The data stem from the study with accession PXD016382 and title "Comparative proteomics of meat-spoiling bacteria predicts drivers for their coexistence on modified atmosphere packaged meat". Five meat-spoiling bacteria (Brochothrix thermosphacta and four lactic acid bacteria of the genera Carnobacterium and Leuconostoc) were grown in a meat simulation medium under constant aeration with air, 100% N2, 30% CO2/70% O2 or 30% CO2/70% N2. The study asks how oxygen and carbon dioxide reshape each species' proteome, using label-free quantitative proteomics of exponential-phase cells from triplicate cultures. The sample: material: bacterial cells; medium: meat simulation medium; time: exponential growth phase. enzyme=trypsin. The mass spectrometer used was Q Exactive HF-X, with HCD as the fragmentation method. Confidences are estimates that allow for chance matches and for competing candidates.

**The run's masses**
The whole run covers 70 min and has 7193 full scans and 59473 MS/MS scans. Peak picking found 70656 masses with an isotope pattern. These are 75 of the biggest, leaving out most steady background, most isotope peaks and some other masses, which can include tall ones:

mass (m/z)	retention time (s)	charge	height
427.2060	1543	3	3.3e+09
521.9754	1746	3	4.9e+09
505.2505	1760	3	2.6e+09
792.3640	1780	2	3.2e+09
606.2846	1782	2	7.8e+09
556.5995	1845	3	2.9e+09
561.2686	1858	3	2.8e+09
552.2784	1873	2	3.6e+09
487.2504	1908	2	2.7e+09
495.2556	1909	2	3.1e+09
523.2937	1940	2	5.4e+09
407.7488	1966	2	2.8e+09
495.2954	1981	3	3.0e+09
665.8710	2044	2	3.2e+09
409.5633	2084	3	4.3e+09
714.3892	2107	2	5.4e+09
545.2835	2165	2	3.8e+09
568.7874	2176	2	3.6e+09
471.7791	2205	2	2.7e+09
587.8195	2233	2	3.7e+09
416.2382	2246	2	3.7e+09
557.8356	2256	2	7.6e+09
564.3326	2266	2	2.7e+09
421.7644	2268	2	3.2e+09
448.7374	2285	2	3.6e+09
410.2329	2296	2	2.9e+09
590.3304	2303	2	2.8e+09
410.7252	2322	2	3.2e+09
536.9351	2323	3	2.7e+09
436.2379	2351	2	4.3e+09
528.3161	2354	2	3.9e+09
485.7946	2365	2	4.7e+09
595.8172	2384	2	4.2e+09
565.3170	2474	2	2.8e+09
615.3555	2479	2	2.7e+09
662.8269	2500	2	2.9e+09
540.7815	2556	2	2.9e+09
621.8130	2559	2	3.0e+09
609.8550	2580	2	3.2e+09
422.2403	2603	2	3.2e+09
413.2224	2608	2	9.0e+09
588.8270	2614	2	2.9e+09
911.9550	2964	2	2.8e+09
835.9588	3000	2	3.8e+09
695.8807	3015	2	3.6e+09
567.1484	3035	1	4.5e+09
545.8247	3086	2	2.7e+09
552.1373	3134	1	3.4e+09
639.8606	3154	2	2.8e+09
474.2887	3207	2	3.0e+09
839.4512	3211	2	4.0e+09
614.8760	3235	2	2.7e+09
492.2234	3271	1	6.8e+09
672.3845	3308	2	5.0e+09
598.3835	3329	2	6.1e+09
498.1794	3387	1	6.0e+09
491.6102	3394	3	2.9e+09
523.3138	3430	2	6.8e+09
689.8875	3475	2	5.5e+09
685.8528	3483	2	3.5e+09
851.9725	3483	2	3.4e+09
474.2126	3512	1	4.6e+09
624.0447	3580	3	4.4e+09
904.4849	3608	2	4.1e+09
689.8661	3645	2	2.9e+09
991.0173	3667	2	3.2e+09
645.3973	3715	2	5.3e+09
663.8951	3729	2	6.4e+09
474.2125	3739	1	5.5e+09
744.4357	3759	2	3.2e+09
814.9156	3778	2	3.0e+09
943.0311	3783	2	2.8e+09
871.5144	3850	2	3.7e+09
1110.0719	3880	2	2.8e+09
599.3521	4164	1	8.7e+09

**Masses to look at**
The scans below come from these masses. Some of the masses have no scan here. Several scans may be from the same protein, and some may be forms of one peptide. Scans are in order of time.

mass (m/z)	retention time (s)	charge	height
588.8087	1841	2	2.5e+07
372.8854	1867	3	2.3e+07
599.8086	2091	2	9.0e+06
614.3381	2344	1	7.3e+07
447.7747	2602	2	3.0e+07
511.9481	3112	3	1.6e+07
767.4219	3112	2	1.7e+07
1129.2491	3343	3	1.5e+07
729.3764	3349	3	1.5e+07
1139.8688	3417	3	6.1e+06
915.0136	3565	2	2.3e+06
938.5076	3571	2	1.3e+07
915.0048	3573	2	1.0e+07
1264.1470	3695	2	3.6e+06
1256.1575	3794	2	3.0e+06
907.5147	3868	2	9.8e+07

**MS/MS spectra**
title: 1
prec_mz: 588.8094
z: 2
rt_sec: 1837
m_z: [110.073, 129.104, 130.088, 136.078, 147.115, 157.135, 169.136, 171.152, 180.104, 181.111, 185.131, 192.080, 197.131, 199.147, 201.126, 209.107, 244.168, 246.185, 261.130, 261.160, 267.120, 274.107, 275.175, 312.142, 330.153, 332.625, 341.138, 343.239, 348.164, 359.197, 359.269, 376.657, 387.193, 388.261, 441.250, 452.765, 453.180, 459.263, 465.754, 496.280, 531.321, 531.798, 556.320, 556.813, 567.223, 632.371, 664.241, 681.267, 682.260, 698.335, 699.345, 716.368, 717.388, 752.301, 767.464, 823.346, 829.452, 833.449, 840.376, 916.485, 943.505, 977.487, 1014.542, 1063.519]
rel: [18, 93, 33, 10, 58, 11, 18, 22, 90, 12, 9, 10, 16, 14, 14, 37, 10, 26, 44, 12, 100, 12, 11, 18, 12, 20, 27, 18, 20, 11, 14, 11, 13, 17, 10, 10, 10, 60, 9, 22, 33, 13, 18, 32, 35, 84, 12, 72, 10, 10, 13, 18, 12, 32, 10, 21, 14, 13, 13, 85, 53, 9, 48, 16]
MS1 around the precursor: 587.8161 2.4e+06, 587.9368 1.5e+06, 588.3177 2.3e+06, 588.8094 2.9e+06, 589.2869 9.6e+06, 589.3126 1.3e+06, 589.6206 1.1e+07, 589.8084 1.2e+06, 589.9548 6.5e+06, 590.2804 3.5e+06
Candidate: IM(ox)SLQEPTNK, 99%
Peaks accounted for:
- 147.115: y1
- 261.160: y2
- 459.263: y4
- 716.368: y6
- 829.452: y7
- 916.485: y8
- 1063.519: y9
- 261.130: b2
- 348.164: b3
- 129.104: y1-H2O
- 130.088: y1-NH3
- 441.250: y4-H2O
- 699.345: y6-NH3
- 197.131: b2-CH4SO
- 330.153: b3-H2O

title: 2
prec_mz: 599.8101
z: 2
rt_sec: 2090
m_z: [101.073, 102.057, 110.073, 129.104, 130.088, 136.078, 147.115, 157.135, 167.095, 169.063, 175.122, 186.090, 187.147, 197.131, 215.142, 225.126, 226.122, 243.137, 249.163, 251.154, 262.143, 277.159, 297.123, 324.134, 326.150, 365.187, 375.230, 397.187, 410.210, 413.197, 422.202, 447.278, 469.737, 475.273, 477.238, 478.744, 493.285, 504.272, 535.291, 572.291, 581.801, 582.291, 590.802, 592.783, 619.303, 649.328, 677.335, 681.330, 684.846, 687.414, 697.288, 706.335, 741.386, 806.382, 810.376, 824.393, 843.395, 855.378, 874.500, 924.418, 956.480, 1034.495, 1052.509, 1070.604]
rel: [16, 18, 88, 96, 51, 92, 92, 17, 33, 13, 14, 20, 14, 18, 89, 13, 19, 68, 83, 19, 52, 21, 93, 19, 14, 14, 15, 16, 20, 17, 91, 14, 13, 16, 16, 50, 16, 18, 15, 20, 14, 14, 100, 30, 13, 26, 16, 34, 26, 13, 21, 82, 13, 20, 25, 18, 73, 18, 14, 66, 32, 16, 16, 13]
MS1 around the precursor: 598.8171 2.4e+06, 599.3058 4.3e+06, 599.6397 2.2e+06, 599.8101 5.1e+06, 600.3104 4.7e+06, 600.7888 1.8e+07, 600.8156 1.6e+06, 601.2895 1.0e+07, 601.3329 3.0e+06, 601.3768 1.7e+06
Candidate: ELLHSDELDK, 99%
Peaks accounted for:
- 147.115: y1
- 262.143: y2
- 375.230: y3
- 504.272: y4
- 619.303: y5
- 706.335: y6
- 843.395: y7
- 422.202: y7 2+
- 956.480: y8
- 478.744: y8 2+
- 535.291: y9 2+
- 243.137: b2
- 493.285: b4
- 824.393: b7
- 1052.509: b9
- 129.104: y1-H2O
- 130.088: y1-NH3
- 413.197: y7-H2O 2+
- 469.737: y8-H2O 2+
- 225.126: b2-H2O
- 475.273: b4-H2O
- 677.335: b6-H2O
- 806.382: b7-H2O
- 1034.495: b9-H2O
- 102.057: a1
- 215.142: a2
- 590.802: parent-H2O 2+
- 251.154: int LH
- 110.073: immonium H

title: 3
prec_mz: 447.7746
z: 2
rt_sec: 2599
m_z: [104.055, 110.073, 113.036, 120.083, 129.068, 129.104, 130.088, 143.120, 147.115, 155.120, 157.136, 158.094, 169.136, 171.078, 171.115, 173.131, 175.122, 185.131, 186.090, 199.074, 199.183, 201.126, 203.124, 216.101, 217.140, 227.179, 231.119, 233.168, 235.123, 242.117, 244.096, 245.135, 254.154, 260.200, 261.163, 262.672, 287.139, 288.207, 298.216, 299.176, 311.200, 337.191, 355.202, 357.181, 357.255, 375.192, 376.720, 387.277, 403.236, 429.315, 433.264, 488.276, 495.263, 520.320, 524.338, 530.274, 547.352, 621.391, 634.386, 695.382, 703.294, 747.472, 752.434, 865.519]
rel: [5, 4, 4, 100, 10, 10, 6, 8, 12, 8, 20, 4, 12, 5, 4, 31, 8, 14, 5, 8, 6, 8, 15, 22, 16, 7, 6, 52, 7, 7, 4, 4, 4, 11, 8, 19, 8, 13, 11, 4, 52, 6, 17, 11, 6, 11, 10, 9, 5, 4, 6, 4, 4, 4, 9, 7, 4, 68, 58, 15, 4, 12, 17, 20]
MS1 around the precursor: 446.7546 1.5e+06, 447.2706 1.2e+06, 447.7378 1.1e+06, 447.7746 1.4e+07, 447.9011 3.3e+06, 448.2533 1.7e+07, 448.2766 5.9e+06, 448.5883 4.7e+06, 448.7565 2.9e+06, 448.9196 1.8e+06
Candidate: FLSSSLIK, 99%
Peaks accounted for:
- 147.115: y1
- 260.200: y2
- 547.352: y5
- 634.386: y6
- 747.472: y7
- 261.163: b2
- 129.104: y1-H2O
- 130.088: y1-NH3
- 233.168: a2
- 375.192: int LSSS
- 120.083: immonium F

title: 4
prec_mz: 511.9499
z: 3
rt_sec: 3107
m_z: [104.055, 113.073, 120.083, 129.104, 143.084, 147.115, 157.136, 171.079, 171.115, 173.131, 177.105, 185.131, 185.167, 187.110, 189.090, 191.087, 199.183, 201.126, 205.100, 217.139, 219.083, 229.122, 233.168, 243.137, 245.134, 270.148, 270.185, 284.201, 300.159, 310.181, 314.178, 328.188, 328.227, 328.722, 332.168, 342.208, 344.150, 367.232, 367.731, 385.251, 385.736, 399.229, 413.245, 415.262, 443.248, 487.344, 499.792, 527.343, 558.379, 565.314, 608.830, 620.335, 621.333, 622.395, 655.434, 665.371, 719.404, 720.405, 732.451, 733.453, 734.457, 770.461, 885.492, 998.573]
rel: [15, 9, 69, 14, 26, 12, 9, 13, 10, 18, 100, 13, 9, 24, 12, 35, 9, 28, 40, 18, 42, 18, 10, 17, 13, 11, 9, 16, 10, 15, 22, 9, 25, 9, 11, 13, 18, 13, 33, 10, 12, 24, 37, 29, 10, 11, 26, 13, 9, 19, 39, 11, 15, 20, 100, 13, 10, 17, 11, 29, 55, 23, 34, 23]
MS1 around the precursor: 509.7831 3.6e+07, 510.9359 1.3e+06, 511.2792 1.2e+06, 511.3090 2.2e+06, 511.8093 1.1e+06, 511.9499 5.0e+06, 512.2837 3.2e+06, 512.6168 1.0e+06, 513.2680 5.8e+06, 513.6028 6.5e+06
Candidate: GFISMLDDPAAIRK, 99%
Peaks accounted for:
- 147.115: y1
- 487.344: y4
- 558.379: y5
- 655.434: y6
- 770.461: y7
- 385.736: y7 2+
- 885.492: y8
- 443.248: y8 2+
- 998.573: y9
- 499.792: y9 2+
- 565.314: y10 2+
- 608.830: y11 2+
- 665.371: y12 2+
- 205.100: b2
- 129.104: y1-H2O
- 177.105: a2
- 332.168: int ISM
- 344.150: int LDD
- 104.055: immonium M
- 120.083: immonium F

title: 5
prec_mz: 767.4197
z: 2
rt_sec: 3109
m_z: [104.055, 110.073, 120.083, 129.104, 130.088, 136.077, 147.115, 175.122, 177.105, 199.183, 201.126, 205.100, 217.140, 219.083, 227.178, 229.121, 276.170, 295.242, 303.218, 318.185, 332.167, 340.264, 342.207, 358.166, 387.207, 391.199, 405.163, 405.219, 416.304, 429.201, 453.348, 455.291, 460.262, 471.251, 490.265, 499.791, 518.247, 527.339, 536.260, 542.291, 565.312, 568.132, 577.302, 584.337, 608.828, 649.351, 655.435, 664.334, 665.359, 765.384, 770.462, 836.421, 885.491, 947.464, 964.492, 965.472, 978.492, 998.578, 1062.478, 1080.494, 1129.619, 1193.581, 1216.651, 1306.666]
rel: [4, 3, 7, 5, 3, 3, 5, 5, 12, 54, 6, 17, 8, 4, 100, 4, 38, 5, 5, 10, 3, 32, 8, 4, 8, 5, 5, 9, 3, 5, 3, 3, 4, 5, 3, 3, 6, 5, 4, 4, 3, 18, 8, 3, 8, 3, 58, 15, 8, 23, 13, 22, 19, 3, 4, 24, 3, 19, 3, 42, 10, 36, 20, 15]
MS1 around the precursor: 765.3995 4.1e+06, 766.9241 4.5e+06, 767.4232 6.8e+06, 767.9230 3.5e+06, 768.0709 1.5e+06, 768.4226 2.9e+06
The same neutral mass as scan 4, at another charge and at about the same time. Recurring here: scan 4's y1, y6, y7, y8, y9, y9 2+, y10 2+ and y11 2+.
Candidate: GFISMLDDPAAIRK, 99%
Peaks accounted for:
- 147.115: y1
- 303.218: y2
- 416.304: y3
- 655.435: y6
- 770.462: y7
- 885.491: y8
- 998.578: y9
- 499.791: y9 2+
- 1129.619: y10
- 565.312: y10 2+
- 1216.651: y11
- 608.828: y11 2+
- 205.100: b2
- 318.185: b3
- 405.219: b4
- 536.260: b5
- 649.351: b6
- 129.104: y1-H2O
- 130.088: y1-NH3
- 387.207: b4-H2O
- 518.247: b5-H2O
- 177.105: a2
- 332.167: int ISM
- 104.055: immonium M
- 120.083: immonium F

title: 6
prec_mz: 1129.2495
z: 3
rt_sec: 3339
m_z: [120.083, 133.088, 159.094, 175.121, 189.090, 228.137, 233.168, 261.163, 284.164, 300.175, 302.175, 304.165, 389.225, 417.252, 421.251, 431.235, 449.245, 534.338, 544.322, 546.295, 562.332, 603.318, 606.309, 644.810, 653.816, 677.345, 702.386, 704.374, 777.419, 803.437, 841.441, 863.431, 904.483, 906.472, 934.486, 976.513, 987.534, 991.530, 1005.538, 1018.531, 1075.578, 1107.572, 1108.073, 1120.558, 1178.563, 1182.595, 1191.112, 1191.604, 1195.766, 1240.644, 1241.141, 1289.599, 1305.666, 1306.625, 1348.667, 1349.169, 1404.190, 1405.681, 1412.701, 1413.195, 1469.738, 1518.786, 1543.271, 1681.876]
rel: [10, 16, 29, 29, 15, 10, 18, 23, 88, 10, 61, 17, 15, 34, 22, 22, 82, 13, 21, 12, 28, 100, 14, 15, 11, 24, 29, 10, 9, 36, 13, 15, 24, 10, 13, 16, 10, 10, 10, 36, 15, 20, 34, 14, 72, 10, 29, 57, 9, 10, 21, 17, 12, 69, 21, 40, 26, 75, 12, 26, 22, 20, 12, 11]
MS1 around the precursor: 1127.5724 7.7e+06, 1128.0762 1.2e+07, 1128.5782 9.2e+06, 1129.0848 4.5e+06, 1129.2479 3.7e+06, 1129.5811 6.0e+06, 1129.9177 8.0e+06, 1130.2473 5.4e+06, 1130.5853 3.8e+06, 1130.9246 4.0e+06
Candidate: STIFIQSEVPAHTQAAWIVQC(cam)NTTVGELER, 99%
Peaks accounted for:
- 175.121: y1
- 304.165: y2
- 417.252: y3
- 546.295: y4
- 603.318: y5
- 702.386: y6
- 803.437: y7
- 904.483: y8
- 1018.531: y9
- 1178.563: y10
- 1306.625: y11
- 653.816: y11 2+
- 1405.681: y12
- 1518.786: y13
- 1191.112: y21 2+
- 1240.644: y22 2+
- 1348.667: y24 2+
- 1412.701: y25 2+
- 189.090: b2
- 302.175: b3
- 449.245: b4
- 562.332: b5
- 777.419: b7
- 906.472: b8
- 1005.538: b9
- 1681.876: b16
- 841.441: b16 2+
- 934.486: b17 2+
- 1289.599: y11-NH3
- 644.810: y11-H2O 2+
- 1182.595: y21-NH3 2+
- 1404.190: y25-NH3 2+
- 284.164: b3-H2O
- 431.235: b4-H2O
- 544.322: b5-H2O
- 987.534: b9-H2O
- 421.251: a4
- 534.338: a5
- 228.137: int VQ
- 233.168: int IF-CO
- 261.163: int IF
- 300.175: int WI
- 389.225: int FIQ
- 606.309: int PAHTQA
- 120.083: immonium F
- 159.094: immonium W
- 1191.604: y21 2+ M+1
- 1241.141: y22 2+ M+1
- 1349.169: y24 2+ M+1
- 1413.195: y25 2+ M+1

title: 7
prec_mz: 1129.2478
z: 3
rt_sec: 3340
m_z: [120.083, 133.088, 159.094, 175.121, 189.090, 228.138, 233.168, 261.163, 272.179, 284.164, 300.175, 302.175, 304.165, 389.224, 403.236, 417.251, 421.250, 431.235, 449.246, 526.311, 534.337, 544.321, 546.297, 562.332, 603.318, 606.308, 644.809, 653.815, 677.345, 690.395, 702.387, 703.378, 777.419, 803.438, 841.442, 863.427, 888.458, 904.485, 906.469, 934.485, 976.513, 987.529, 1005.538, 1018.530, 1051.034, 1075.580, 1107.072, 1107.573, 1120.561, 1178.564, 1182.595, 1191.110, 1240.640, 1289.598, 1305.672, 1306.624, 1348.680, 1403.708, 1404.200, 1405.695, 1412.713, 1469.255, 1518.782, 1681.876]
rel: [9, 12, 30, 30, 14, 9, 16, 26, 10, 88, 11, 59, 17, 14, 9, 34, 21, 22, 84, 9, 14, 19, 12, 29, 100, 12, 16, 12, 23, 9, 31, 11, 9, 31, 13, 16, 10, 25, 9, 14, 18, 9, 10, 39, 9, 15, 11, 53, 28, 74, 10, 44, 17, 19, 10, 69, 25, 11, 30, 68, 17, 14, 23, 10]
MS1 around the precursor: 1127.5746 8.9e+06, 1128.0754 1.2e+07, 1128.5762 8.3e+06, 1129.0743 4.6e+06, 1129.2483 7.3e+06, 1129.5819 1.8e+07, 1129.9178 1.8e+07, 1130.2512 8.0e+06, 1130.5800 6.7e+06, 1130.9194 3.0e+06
Same precursor as scan 6 and at about the same time. Shared peaks include scan 6's y11, y11 2+, y12, y13, y21 2+, y22 2+, y24 2+ and y25 2+.
Candidate: STIFIQSEVPAHTQAAWIVQC(cam)NTTVGELER, 99%
Peaks accounted for:
- 175.121: y1
- 304.165: y2
- 417.251: y3
- 546.297: y4
- 603.318: y5
- 702.387: y6
- 803.438: y7
- 904.485: y8
- 1018.530: y9
- 1178.564: y10
- 1306.624: y11
- 653.815: y11 2+
- 1405.695: y12
- 1518.782: y13
- 888.458: y15 2+
- 1191.110: y21 2+
- 1240.640: y22 2+
- 1348.680: y24 2+
- 1412.713: y25 2+
- 1469.255: y26 2+
- 189.090: b2
- 302.175: b3
- 449.246: b4
- 562.332: b5
- 690.395: b6
- 777.419: b7
- 906.469: b8
- 1005.538: b9
- 1681.876: b16
- 841.442: b16 2+
- 934.485: b17 2+
- 1289.598: y11-NH3
- 644.809: y11-H2O 2+
- 1182.595: y21-NH3 2+
- 1403.708: y25-H2O 2+
- 1404.200: y25-NH3 2+
- 284.164: b3-H2O
- 431.235: b4-H2O
- 544.321: b5-H2O
- 987.529: b9-H2O
- 421.250: a4
- 534.337: a5
- 228.138: int VQ
- 233.168: int IF-CO
- 261.163: int IF
- 272.179: int WI-CO
- 300.175: int WI
- 389.224: int FIQ
- 606.308: int PAHTQA
- 120.083: immonium F
- 159.094: immonium W

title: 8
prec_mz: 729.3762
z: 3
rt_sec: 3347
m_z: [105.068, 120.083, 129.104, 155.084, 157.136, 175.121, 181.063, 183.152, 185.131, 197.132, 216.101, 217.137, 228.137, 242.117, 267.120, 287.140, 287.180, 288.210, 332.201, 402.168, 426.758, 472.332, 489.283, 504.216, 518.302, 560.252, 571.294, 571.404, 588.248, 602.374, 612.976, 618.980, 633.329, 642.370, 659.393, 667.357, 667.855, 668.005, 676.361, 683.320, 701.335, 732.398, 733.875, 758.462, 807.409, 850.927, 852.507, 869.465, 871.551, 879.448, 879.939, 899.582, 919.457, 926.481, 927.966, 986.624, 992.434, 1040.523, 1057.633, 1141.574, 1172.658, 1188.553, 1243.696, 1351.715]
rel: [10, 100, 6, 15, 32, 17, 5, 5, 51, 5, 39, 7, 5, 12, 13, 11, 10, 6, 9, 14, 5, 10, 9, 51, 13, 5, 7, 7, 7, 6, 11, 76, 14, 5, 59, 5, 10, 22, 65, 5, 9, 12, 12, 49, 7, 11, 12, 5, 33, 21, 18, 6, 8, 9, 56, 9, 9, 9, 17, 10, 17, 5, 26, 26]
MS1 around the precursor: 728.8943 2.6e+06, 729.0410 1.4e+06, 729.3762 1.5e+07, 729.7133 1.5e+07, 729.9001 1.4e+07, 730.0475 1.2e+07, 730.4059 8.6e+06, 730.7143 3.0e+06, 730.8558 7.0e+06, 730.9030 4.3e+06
Candidate: ALFPGSFDPLTNGHVDTIER, 99%
Peaks accounted for:
- 175.121: y1
- 518.302: y4
- 633.329: y5
- 732.398: y6
- 869.465: y7
- 926.481: y8
- 1040.523: y9
- 1141.574: y10
- 571.294: y10 2+
- 1351.715: y12
- 676.361: y12 2+
- 733.875: y13 2+
- 807.409: y14 2+
- 850.927: y15 2+
- 927.966: y17 2+
- 618.980: y17 3+
- 668.005: y18 3+
- 185.131: b2
- 332.201: b3
- 287.140: y2-NH3
- 667.357: y12-H2O 2+
- 919.457: y17-NH3 2+
- 157.136: a2
- 155.084: int PG
- 216.101: int TN
- 242.117: int PGS
- 504.216: int PGSFD
- 120.083: immonium F

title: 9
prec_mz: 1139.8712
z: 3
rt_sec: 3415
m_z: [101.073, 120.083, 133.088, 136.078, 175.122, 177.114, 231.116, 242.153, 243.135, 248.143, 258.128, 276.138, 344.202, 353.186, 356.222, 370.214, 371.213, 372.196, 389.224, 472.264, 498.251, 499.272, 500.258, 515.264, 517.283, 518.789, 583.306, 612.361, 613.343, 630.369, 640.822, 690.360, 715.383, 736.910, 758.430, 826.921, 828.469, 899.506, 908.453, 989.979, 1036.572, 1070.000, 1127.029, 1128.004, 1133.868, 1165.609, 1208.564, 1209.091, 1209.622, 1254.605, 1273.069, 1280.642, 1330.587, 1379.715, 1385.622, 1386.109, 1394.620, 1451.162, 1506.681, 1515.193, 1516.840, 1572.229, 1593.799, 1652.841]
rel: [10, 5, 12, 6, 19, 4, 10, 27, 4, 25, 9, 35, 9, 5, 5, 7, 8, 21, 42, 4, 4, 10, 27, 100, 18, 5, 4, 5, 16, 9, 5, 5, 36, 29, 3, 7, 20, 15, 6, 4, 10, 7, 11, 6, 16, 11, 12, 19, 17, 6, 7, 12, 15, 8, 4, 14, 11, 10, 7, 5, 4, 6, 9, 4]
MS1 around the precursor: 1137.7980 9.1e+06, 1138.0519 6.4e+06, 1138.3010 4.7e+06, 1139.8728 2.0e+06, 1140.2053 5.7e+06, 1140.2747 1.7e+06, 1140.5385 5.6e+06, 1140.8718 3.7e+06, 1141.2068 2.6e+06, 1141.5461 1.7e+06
Candidate: QFIQLQDEYNC(cam)YYC(cam)IVDEHAITVPQDR, 99%
Peaks accounted for:
- 175.122: y1
- 515.264: y4
- 715.383: y6
- 828.469: y7
- 899.506: y8
- 1036.572: y9
- 518.789: y9 2+
- 1165.609: y10
- 583.306: y10 2+
- 1280.642: y11
- 640.822: y11 2+
- 1379.715: y12
- 690.360: y12 2+
- 1652.841: y14
- 826.921: y14 2+
- 908.453: y15 2+
- 989.979: y16 2+
- 1070.000: y17 2+
- 1127.029: y18 2+
- 1208.564: y19 2+
- 1273.069: y20 2+
- 1330.587: y21 2+
- 1394.620: y22 2+
- 1451.162: y23 2+
- 1515.193: y24 2+
- 276.138: b2
- 389.224: b3
- 517.283: b4
- 630.369: b5
- 758.430: b6
- 1385.622: y22-H2O 2+
- 1386.109: y22-NH3 2+
- 1506.681: y24-NH3 2+
- 258.128: b2-H2O
- 371.213: b3-H2O
- 372.196: b3-NH3
- 499.272: b4-H2O
- 500.258: b4-NH3
- 612.361: b5-H2O
- 613.343: b5-NH3
- 101.073: a1
- 248.143: a2
- 1133.868: parent-H2O 3+
- 242.153: int IQ
- 370.214: int QLQ
- 120.083: immonium F
- 136.078: immonium Y

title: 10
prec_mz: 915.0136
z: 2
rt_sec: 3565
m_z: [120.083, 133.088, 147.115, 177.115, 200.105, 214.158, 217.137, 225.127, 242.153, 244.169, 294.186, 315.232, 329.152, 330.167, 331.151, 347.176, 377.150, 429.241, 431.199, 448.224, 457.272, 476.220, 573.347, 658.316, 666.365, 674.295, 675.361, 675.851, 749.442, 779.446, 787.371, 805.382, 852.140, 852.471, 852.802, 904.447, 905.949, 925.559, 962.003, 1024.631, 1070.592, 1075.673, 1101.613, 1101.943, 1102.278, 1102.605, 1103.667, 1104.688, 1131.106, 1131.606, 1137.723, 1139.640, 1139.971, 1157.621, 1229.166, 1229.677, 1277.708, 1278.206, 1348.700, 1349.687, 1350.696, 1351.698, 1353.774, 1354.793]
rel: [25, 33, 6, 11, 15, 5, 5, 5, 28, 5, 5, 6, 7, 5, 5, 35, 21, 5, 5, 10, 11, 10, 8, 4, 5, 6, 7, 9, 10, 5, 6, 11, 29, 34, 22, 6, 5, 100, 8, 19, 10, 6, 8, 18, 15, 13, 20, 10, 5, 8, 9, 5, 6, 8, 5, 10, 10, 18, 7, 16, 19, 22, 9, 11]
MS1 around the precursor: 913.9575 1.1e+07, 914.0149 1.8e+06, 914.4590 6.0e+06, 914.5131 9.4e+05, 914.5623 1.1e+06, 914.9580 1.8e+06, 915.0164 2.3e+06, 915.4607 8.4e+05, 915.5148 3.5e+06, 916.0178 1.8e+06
Candidate: FGGDVSELVPAAINQAIK, 90%
Peaks accounted for:
- 147.115: y1
- 573.347: y5
- 925.559: y9
- 1024.631: y10
- 1137.723: y11
- 1353.774: y13
- 377.150: b4
- 476.220: b5
- 805.382: b8
- 904.447: b9
- 674.295: b7-H2O
- 787.371: b8-H2O
- 448.224: a5
- 329.152: int GGDV
- 330.167: int SEL
- 429.241: int VSEL
- 120.083: immonium F

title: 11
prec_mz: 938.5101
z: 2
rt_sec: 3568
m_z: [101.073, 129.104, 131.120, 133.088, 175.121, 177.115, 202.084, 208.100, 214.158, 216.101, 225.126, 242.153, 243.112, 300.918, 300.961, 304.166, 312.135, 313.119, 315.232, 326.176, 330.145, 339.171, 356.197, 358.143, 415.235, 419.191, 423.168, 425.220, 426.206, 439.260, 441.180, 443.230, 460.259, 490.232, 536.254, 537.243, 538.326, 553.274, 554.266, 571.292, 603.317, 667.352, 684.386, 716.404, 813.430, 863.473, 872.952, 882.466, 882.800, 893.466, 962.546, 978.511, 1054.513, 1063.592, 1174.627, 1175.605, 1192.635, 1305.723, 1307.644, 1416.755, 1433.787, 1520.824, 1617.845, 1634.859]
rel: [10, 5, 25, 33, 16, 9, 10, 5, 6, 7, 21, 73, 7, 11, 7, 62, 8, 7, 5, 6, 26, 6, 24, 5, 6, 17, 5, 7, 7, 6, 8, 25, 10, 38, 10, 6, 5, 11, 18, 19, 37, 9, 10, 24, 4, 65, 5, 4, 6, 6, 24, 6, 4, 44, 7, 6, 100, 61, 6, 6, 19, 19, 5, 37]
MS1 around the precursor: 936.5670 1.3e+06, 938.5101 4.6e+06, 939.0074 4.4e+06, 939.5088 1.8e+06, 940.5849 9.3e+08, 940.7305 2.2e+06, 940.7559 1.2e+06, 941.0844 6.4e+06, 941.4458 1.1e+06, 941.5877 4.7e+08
Candidate: LQNSQIETVFLLADER, 99%
Peaks accounted for:
- 175.121: y1
- 304.166: y2
- 419.191: y3
- 490.232: y4
- 603.317: y5
- 716.404: y6
- 863.473: y7
- 962.546: y8
- 1063.592: y9
- 1192.635: y10
- 1305.723: y11
- 1433.787: y12
- 1520.824: y13
- 1634.859: y14
- 242.153: b2
- 356.197: b3
- 443.230: b4
- 571.292: b5
- 1174.627: y10-H2O
- 1175.605: y10-NH3
- 1416.755: y12-NH3
- 1617.845: y14-NH3
- 872.952: y15-H2O 2+
- 225.126: b2-NH3
- 339.171: b3-NH3
- 425.220: b4-H2O
- 426.206: b4-NH3
- 554.266: b5-NH3
- 667.352: b6-NH3
- 214.158: a2
- 415.235: a4
- 202.084: int NS
- 216.101: int SQ
- 243.112: int QN
- 312.135: int QNS-H2O
- 330.145: int QNS
- 101.073: immonium Q

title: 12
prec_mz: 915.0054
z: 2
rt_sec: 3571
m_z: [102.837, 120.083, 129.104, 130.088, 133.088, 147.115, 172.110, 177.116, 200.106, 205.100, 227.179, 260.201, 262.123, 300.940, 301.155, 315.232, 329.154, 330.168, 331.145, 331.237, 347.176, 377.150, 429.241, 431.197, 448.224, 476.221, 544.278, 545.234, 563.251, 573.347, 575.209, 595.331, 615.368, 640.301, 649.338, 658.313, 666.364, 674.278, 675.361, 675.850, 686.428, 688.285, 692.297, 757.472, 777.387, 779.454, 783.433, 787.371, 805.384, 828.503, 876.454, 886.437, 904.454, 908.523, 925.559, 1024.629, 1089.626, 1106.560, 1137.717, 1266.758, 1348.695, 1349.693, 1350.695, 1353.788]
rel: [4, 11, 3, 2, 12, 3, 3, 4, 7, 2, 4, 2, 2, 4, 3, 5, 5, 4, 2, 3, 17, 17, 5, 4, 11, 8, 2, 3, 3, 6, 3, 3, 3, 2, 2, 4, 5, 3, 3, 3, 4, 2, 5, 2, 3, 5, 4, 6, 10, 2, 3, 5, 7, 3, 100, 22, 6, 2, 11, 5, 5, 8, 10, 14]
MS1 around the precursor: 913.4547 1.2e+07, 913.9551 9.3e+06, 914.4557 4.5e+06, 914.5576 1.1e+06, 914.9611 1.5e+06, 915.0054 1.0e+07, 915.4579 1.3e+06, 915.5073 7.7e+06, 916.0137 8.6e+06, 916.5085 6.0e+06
The same precursor as scan 10 and at about the same time. Recurring here: scan 10's b8, b9, y1, y5, y9, y10, y11 and y13.
Candidate: FGGDVSELVPAAINQAIK, 99%
Peaks accounted for:
- 147.115: y1
- 260.201: y2
- 331.237: y3
- 573.347: y5
- 686.428: y6
- 757.472: y7
- 828.503: y8
- 925.559: y9
- 1024.629: y10
- 1137.717: y11
- 1266.758: y12
- 1353.788: y13
- 205.100: b2
- 262.123: b3
- 377.150: b4
- 476.221: b5
- 563.251: b6
- 692.297: b7
- 805.384: b8
- 904.454: b9
- 129.104: y1-H2O
- 130.088: y1-NH3
- 787.371: b8-H2O
- 886.437: b9-H2O
- 448.224: a5
- 777.387: a8
- 876.454: a9
- 172.110: int QA-CO
- 200.106: int QA
- 330.168: int SEL
- 429.241: int VSEL
- 595.331: int PAAINQ
- 120.083: immonium F

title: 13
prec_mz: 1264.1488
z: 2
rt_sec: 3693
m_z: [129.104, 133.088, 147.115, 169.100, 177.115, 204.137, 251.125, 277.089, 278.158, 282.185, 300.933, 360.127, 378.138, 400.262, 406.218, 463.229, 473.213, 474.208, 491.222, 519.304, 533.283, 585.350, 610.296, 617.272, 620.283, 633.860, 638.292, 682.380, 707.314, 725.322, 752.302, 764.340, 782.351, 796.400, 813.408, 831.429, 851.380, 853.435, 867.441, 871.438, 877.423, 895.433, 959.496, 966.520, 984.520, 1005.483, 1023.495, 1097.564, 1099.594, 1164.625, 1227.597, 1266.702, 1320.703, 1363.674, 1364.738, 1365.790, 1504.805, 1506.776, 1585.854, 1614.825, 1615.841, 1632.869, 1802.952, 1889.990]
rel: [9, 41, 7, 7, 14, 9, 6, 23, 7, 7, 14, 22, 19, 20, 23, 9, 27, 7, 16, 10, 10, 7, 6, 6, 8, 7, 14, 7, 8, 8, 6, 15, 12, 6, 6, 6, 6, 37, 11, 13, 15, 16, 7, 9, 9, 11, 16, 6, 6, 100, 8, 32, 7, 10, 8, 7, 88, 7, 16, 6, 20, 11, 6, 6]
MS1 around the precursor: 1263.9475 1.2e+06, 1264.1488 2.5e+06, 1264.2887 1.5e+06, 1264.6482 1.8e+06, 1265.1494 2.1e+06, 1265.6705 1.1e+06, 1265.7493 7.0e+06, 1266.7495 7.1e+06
Candidate: M(ox)ETIFSGIQPSGVPTIGNYIGAMK, 99%
Peaks accounted for:
- 147.115: y1
- 278.158: y2
- 406.218: y4
- 519.304: y5
- 853.435: y8
- 966.520: y9
- 1164.625: y11
- 1320.703: y13
- 1504.805: y15
- 1632.869: y16
- 1802.952: y18
- 1889.990: y19
- 277.089: b2
- 378.138: b3
- 491.222: b4
- 638.292: b5
- 725.322: b6
- 782.351: b7
- 895.433: b8
- 1023.495: b9
- 1363.674: b13
- 129.104: y1-H2O
- 1615.841: y16-NH3
- 360.127: b3-H2O
- 473.213: b4-H2O
- 620.283: b5-H2O
- 707.314: b6-H2O
- 764.340: b7-H2O
- 877.423: b8-H2O
- 959.496: b9-CH4SO
- 1005.483: b9-H2O
- 463.229: a4
- 610.296: a5
- 867.441: a8

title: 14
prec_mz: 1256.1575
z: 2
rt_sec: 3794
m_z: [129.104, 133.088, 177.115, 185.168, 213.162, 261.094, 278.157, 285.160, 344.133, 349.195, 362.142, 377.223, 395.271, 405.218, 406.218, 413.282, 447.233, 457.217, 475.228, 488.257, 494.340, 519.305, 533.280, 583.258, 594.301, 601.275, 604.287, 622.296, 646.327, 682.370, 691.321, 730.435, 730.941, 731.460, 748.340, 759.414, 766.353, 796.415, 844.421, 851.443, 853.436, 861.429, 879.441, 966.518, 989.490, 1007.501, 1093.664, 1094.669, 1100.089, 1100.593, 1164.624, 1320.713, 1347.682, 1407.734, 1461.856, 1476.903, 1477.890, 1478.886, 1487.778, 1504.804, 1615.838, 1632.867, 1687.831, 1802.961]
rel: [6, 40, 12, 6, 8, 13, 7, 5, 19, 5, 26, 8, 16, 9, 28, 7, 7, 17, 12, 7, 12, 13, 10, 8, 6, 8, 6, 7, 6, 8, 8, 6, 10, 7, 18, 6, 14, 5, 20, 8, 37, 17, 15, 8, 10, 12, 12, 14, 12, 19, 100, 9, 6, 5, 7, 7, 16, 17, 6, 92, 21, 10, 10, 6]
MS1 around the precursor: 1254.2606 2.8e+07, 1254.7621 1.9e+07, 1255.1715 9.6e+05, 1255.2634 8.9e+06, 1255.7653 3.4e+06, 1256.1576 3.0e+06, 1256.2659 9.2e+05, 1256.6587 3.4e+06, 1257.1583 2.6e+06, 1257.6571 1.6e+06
Compared with scan 13, the neutral mass is about 15.98 Da lighter. Recurring here: that scan's y5, y8, y9, y11, y13, y15, y16 and y18. Moved by the same mass: scan 13's b4 to 475.228, b5 to 622.296, b7 to 766.353, b8 to 879.441, b9 to 1007.501.
Candidate: METIFSGIQPSGVPTIGNYIGAMK, 99%
Peaks accounted for:
- 278.157: y2
- 349.195: y3
- 406.218: y4
- 519.305: y5
- 682.370: y6
- 796.415: y7
- 853.436: y8
- 966.518: y9
- 1164.624: y11
- 1320.713: y13
- 1407.734: y14
- 1504.804: y15
- 1632.867: y16
- 1802.961: y18
- 261.094: b2
- 362.142: b3
- 475.228: b4
- 622.296: b5
- 766.353: b7
- 879.441: b8
- 1007.501: b9
- 1347.682: b13
- 129.104: y1-H2O
- 1487.778: y15-NH3
- 1615.838: y16-NH3
- 344.133: b3-H2O
- 457.217: b4-H2O
- 604.287: b5-H2O
- 691.321: b6-H2O
- 748.340: b7-H2O
- 861.429: b8-H2O
- 989.490: b9-H2O
- 447.233: a4
- 594.301: a5
- 851.443: a8
- 285.160: int IGN
- 405.218: int IFSG
- 646.327: int PTIGNY

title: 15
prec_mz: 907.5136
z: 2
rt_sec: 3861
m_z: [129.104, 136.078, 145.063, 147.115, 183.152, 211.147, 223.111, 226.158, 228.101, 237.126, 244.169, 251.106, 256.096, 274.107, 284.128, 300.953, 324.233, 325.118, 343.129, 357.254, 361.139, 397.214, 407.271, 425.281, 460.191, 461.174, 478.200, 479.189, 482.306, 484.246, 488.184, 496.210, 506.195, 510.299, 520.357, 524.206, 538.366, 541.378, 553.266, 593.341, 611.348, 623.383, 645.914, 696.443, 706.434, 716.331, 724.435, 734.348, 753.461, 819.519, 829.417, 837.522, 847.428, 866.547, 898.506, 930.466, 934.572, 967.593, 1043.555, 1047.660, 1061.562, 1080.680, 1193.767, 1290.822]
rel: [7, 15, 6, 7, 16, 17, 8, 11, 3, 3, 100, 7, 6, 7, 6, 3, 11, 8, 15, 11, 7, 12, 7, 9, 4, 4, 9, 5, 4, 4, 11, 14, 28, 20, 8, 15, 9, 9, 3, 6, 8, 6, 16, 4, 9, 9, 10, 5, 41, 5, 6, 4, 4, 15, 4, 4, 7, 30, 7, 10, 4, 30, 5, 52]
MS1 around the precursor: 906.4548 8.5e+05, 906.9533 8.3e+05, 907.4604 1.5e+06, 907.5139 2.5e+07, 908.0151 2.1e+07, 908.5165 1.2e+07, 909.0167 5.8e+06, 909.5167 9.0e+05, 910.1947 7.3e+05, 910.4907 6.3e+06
Candidate: YSN(deam)GTPILTLPDALIPK, 98%
Peaks accounted for:
- 147.115: y1
- 244.169: y2
- 357.254: y3
- 541.378: y5
- 753.461: y7
- 866.547: y8
- 967.593: y9
- 1080.680: y10
- 1193.767: y11
- 1290.822: y12
- 645.914: y12 2+
- 696.443: y13 2+
- 251.106: b2
- 524.206: b5
- 734.348: b7
- 847.428: b8
- 1061.562: b10
- 129.104: y1-H2O
- 226.158: y2-H2O
- 506.195: b5-H2O
- 716.331: b7-H2O
- 829.417: b8-H2O
- 930.466: b9-H2O
- 1043.555: b10-H2O
- 223.111: a2
- 496.210: a5
- 898.506: parent-H2O 2+
- 183.152: int PI-CO
- 211.147: int PI
- 256.096: int N(deam)GT-H2O
- 274.107: int N(deam)GT
- 284.128: int PDA
- 324.233: int PIL
- 361.139: int SN(deam)GT
- 397.214: int LPDA
- 425.281: int TPIL
- 510.299: int PDALI
- 538.366: int PILTL
- 136.078: immonium Y

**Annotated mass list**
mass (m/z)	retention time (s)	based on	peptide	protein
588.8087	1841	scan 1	IM(ox)SLQEPTNK	trpS
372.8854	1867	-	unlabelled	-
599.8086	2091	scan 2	ELLHSDELDK	trpS
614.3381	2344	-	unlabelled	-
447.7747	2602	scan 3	FLSSSLIK	coaD
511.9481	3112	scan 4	GFISMLDDPAAIRK	trpS
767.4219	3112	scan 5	GFISMLDDPAAIRK	trpS
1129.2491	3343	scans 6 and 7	STIFIQSEVPAHTQAAWIVQC(cam)NTTVGELER	a variant or close relative of trpS
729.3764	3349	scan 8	ALFPGSFDPLTNGHVDTIER	coaD
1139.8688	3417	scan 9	QFIQLQDEYNC(cam)YYC(cam)IVDEHAITVPQDR	trpS
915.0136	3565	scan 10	FGGDVSELVPAAINQAIK	coaD
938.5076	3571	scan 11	LQNSQIETVFLLADER	coaD
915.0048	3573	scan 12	FGGDVSELVPAAINQAIK	coaD
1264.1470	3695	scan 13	M(ox)ETIFSGIQPSGVPTIGNYIGAMK	trpS
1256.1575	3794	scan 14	METIFSGIQPSGVPTIGNYIGAMK	trpS
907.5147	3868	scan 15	YSN(deam)GTPILTLPDALIPK	trpS

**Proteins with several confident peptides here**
- Scans 1, 2, 4, 5, 6, 7, 9, 13, 14 and 15: 7 peptides of Tryptophan--tRNA ligase (trpS, A0A7Z8CYC0) or of its close relatives.
- Scans 3, 8, 10, 11 and 12: 4 peptides of Phosphopantetheine adenylyltransferase (coaD, A0A7Z8G4T3). These scans cover residues 5-24, 109-124, 127-134 and 139-156 of its 161 residues.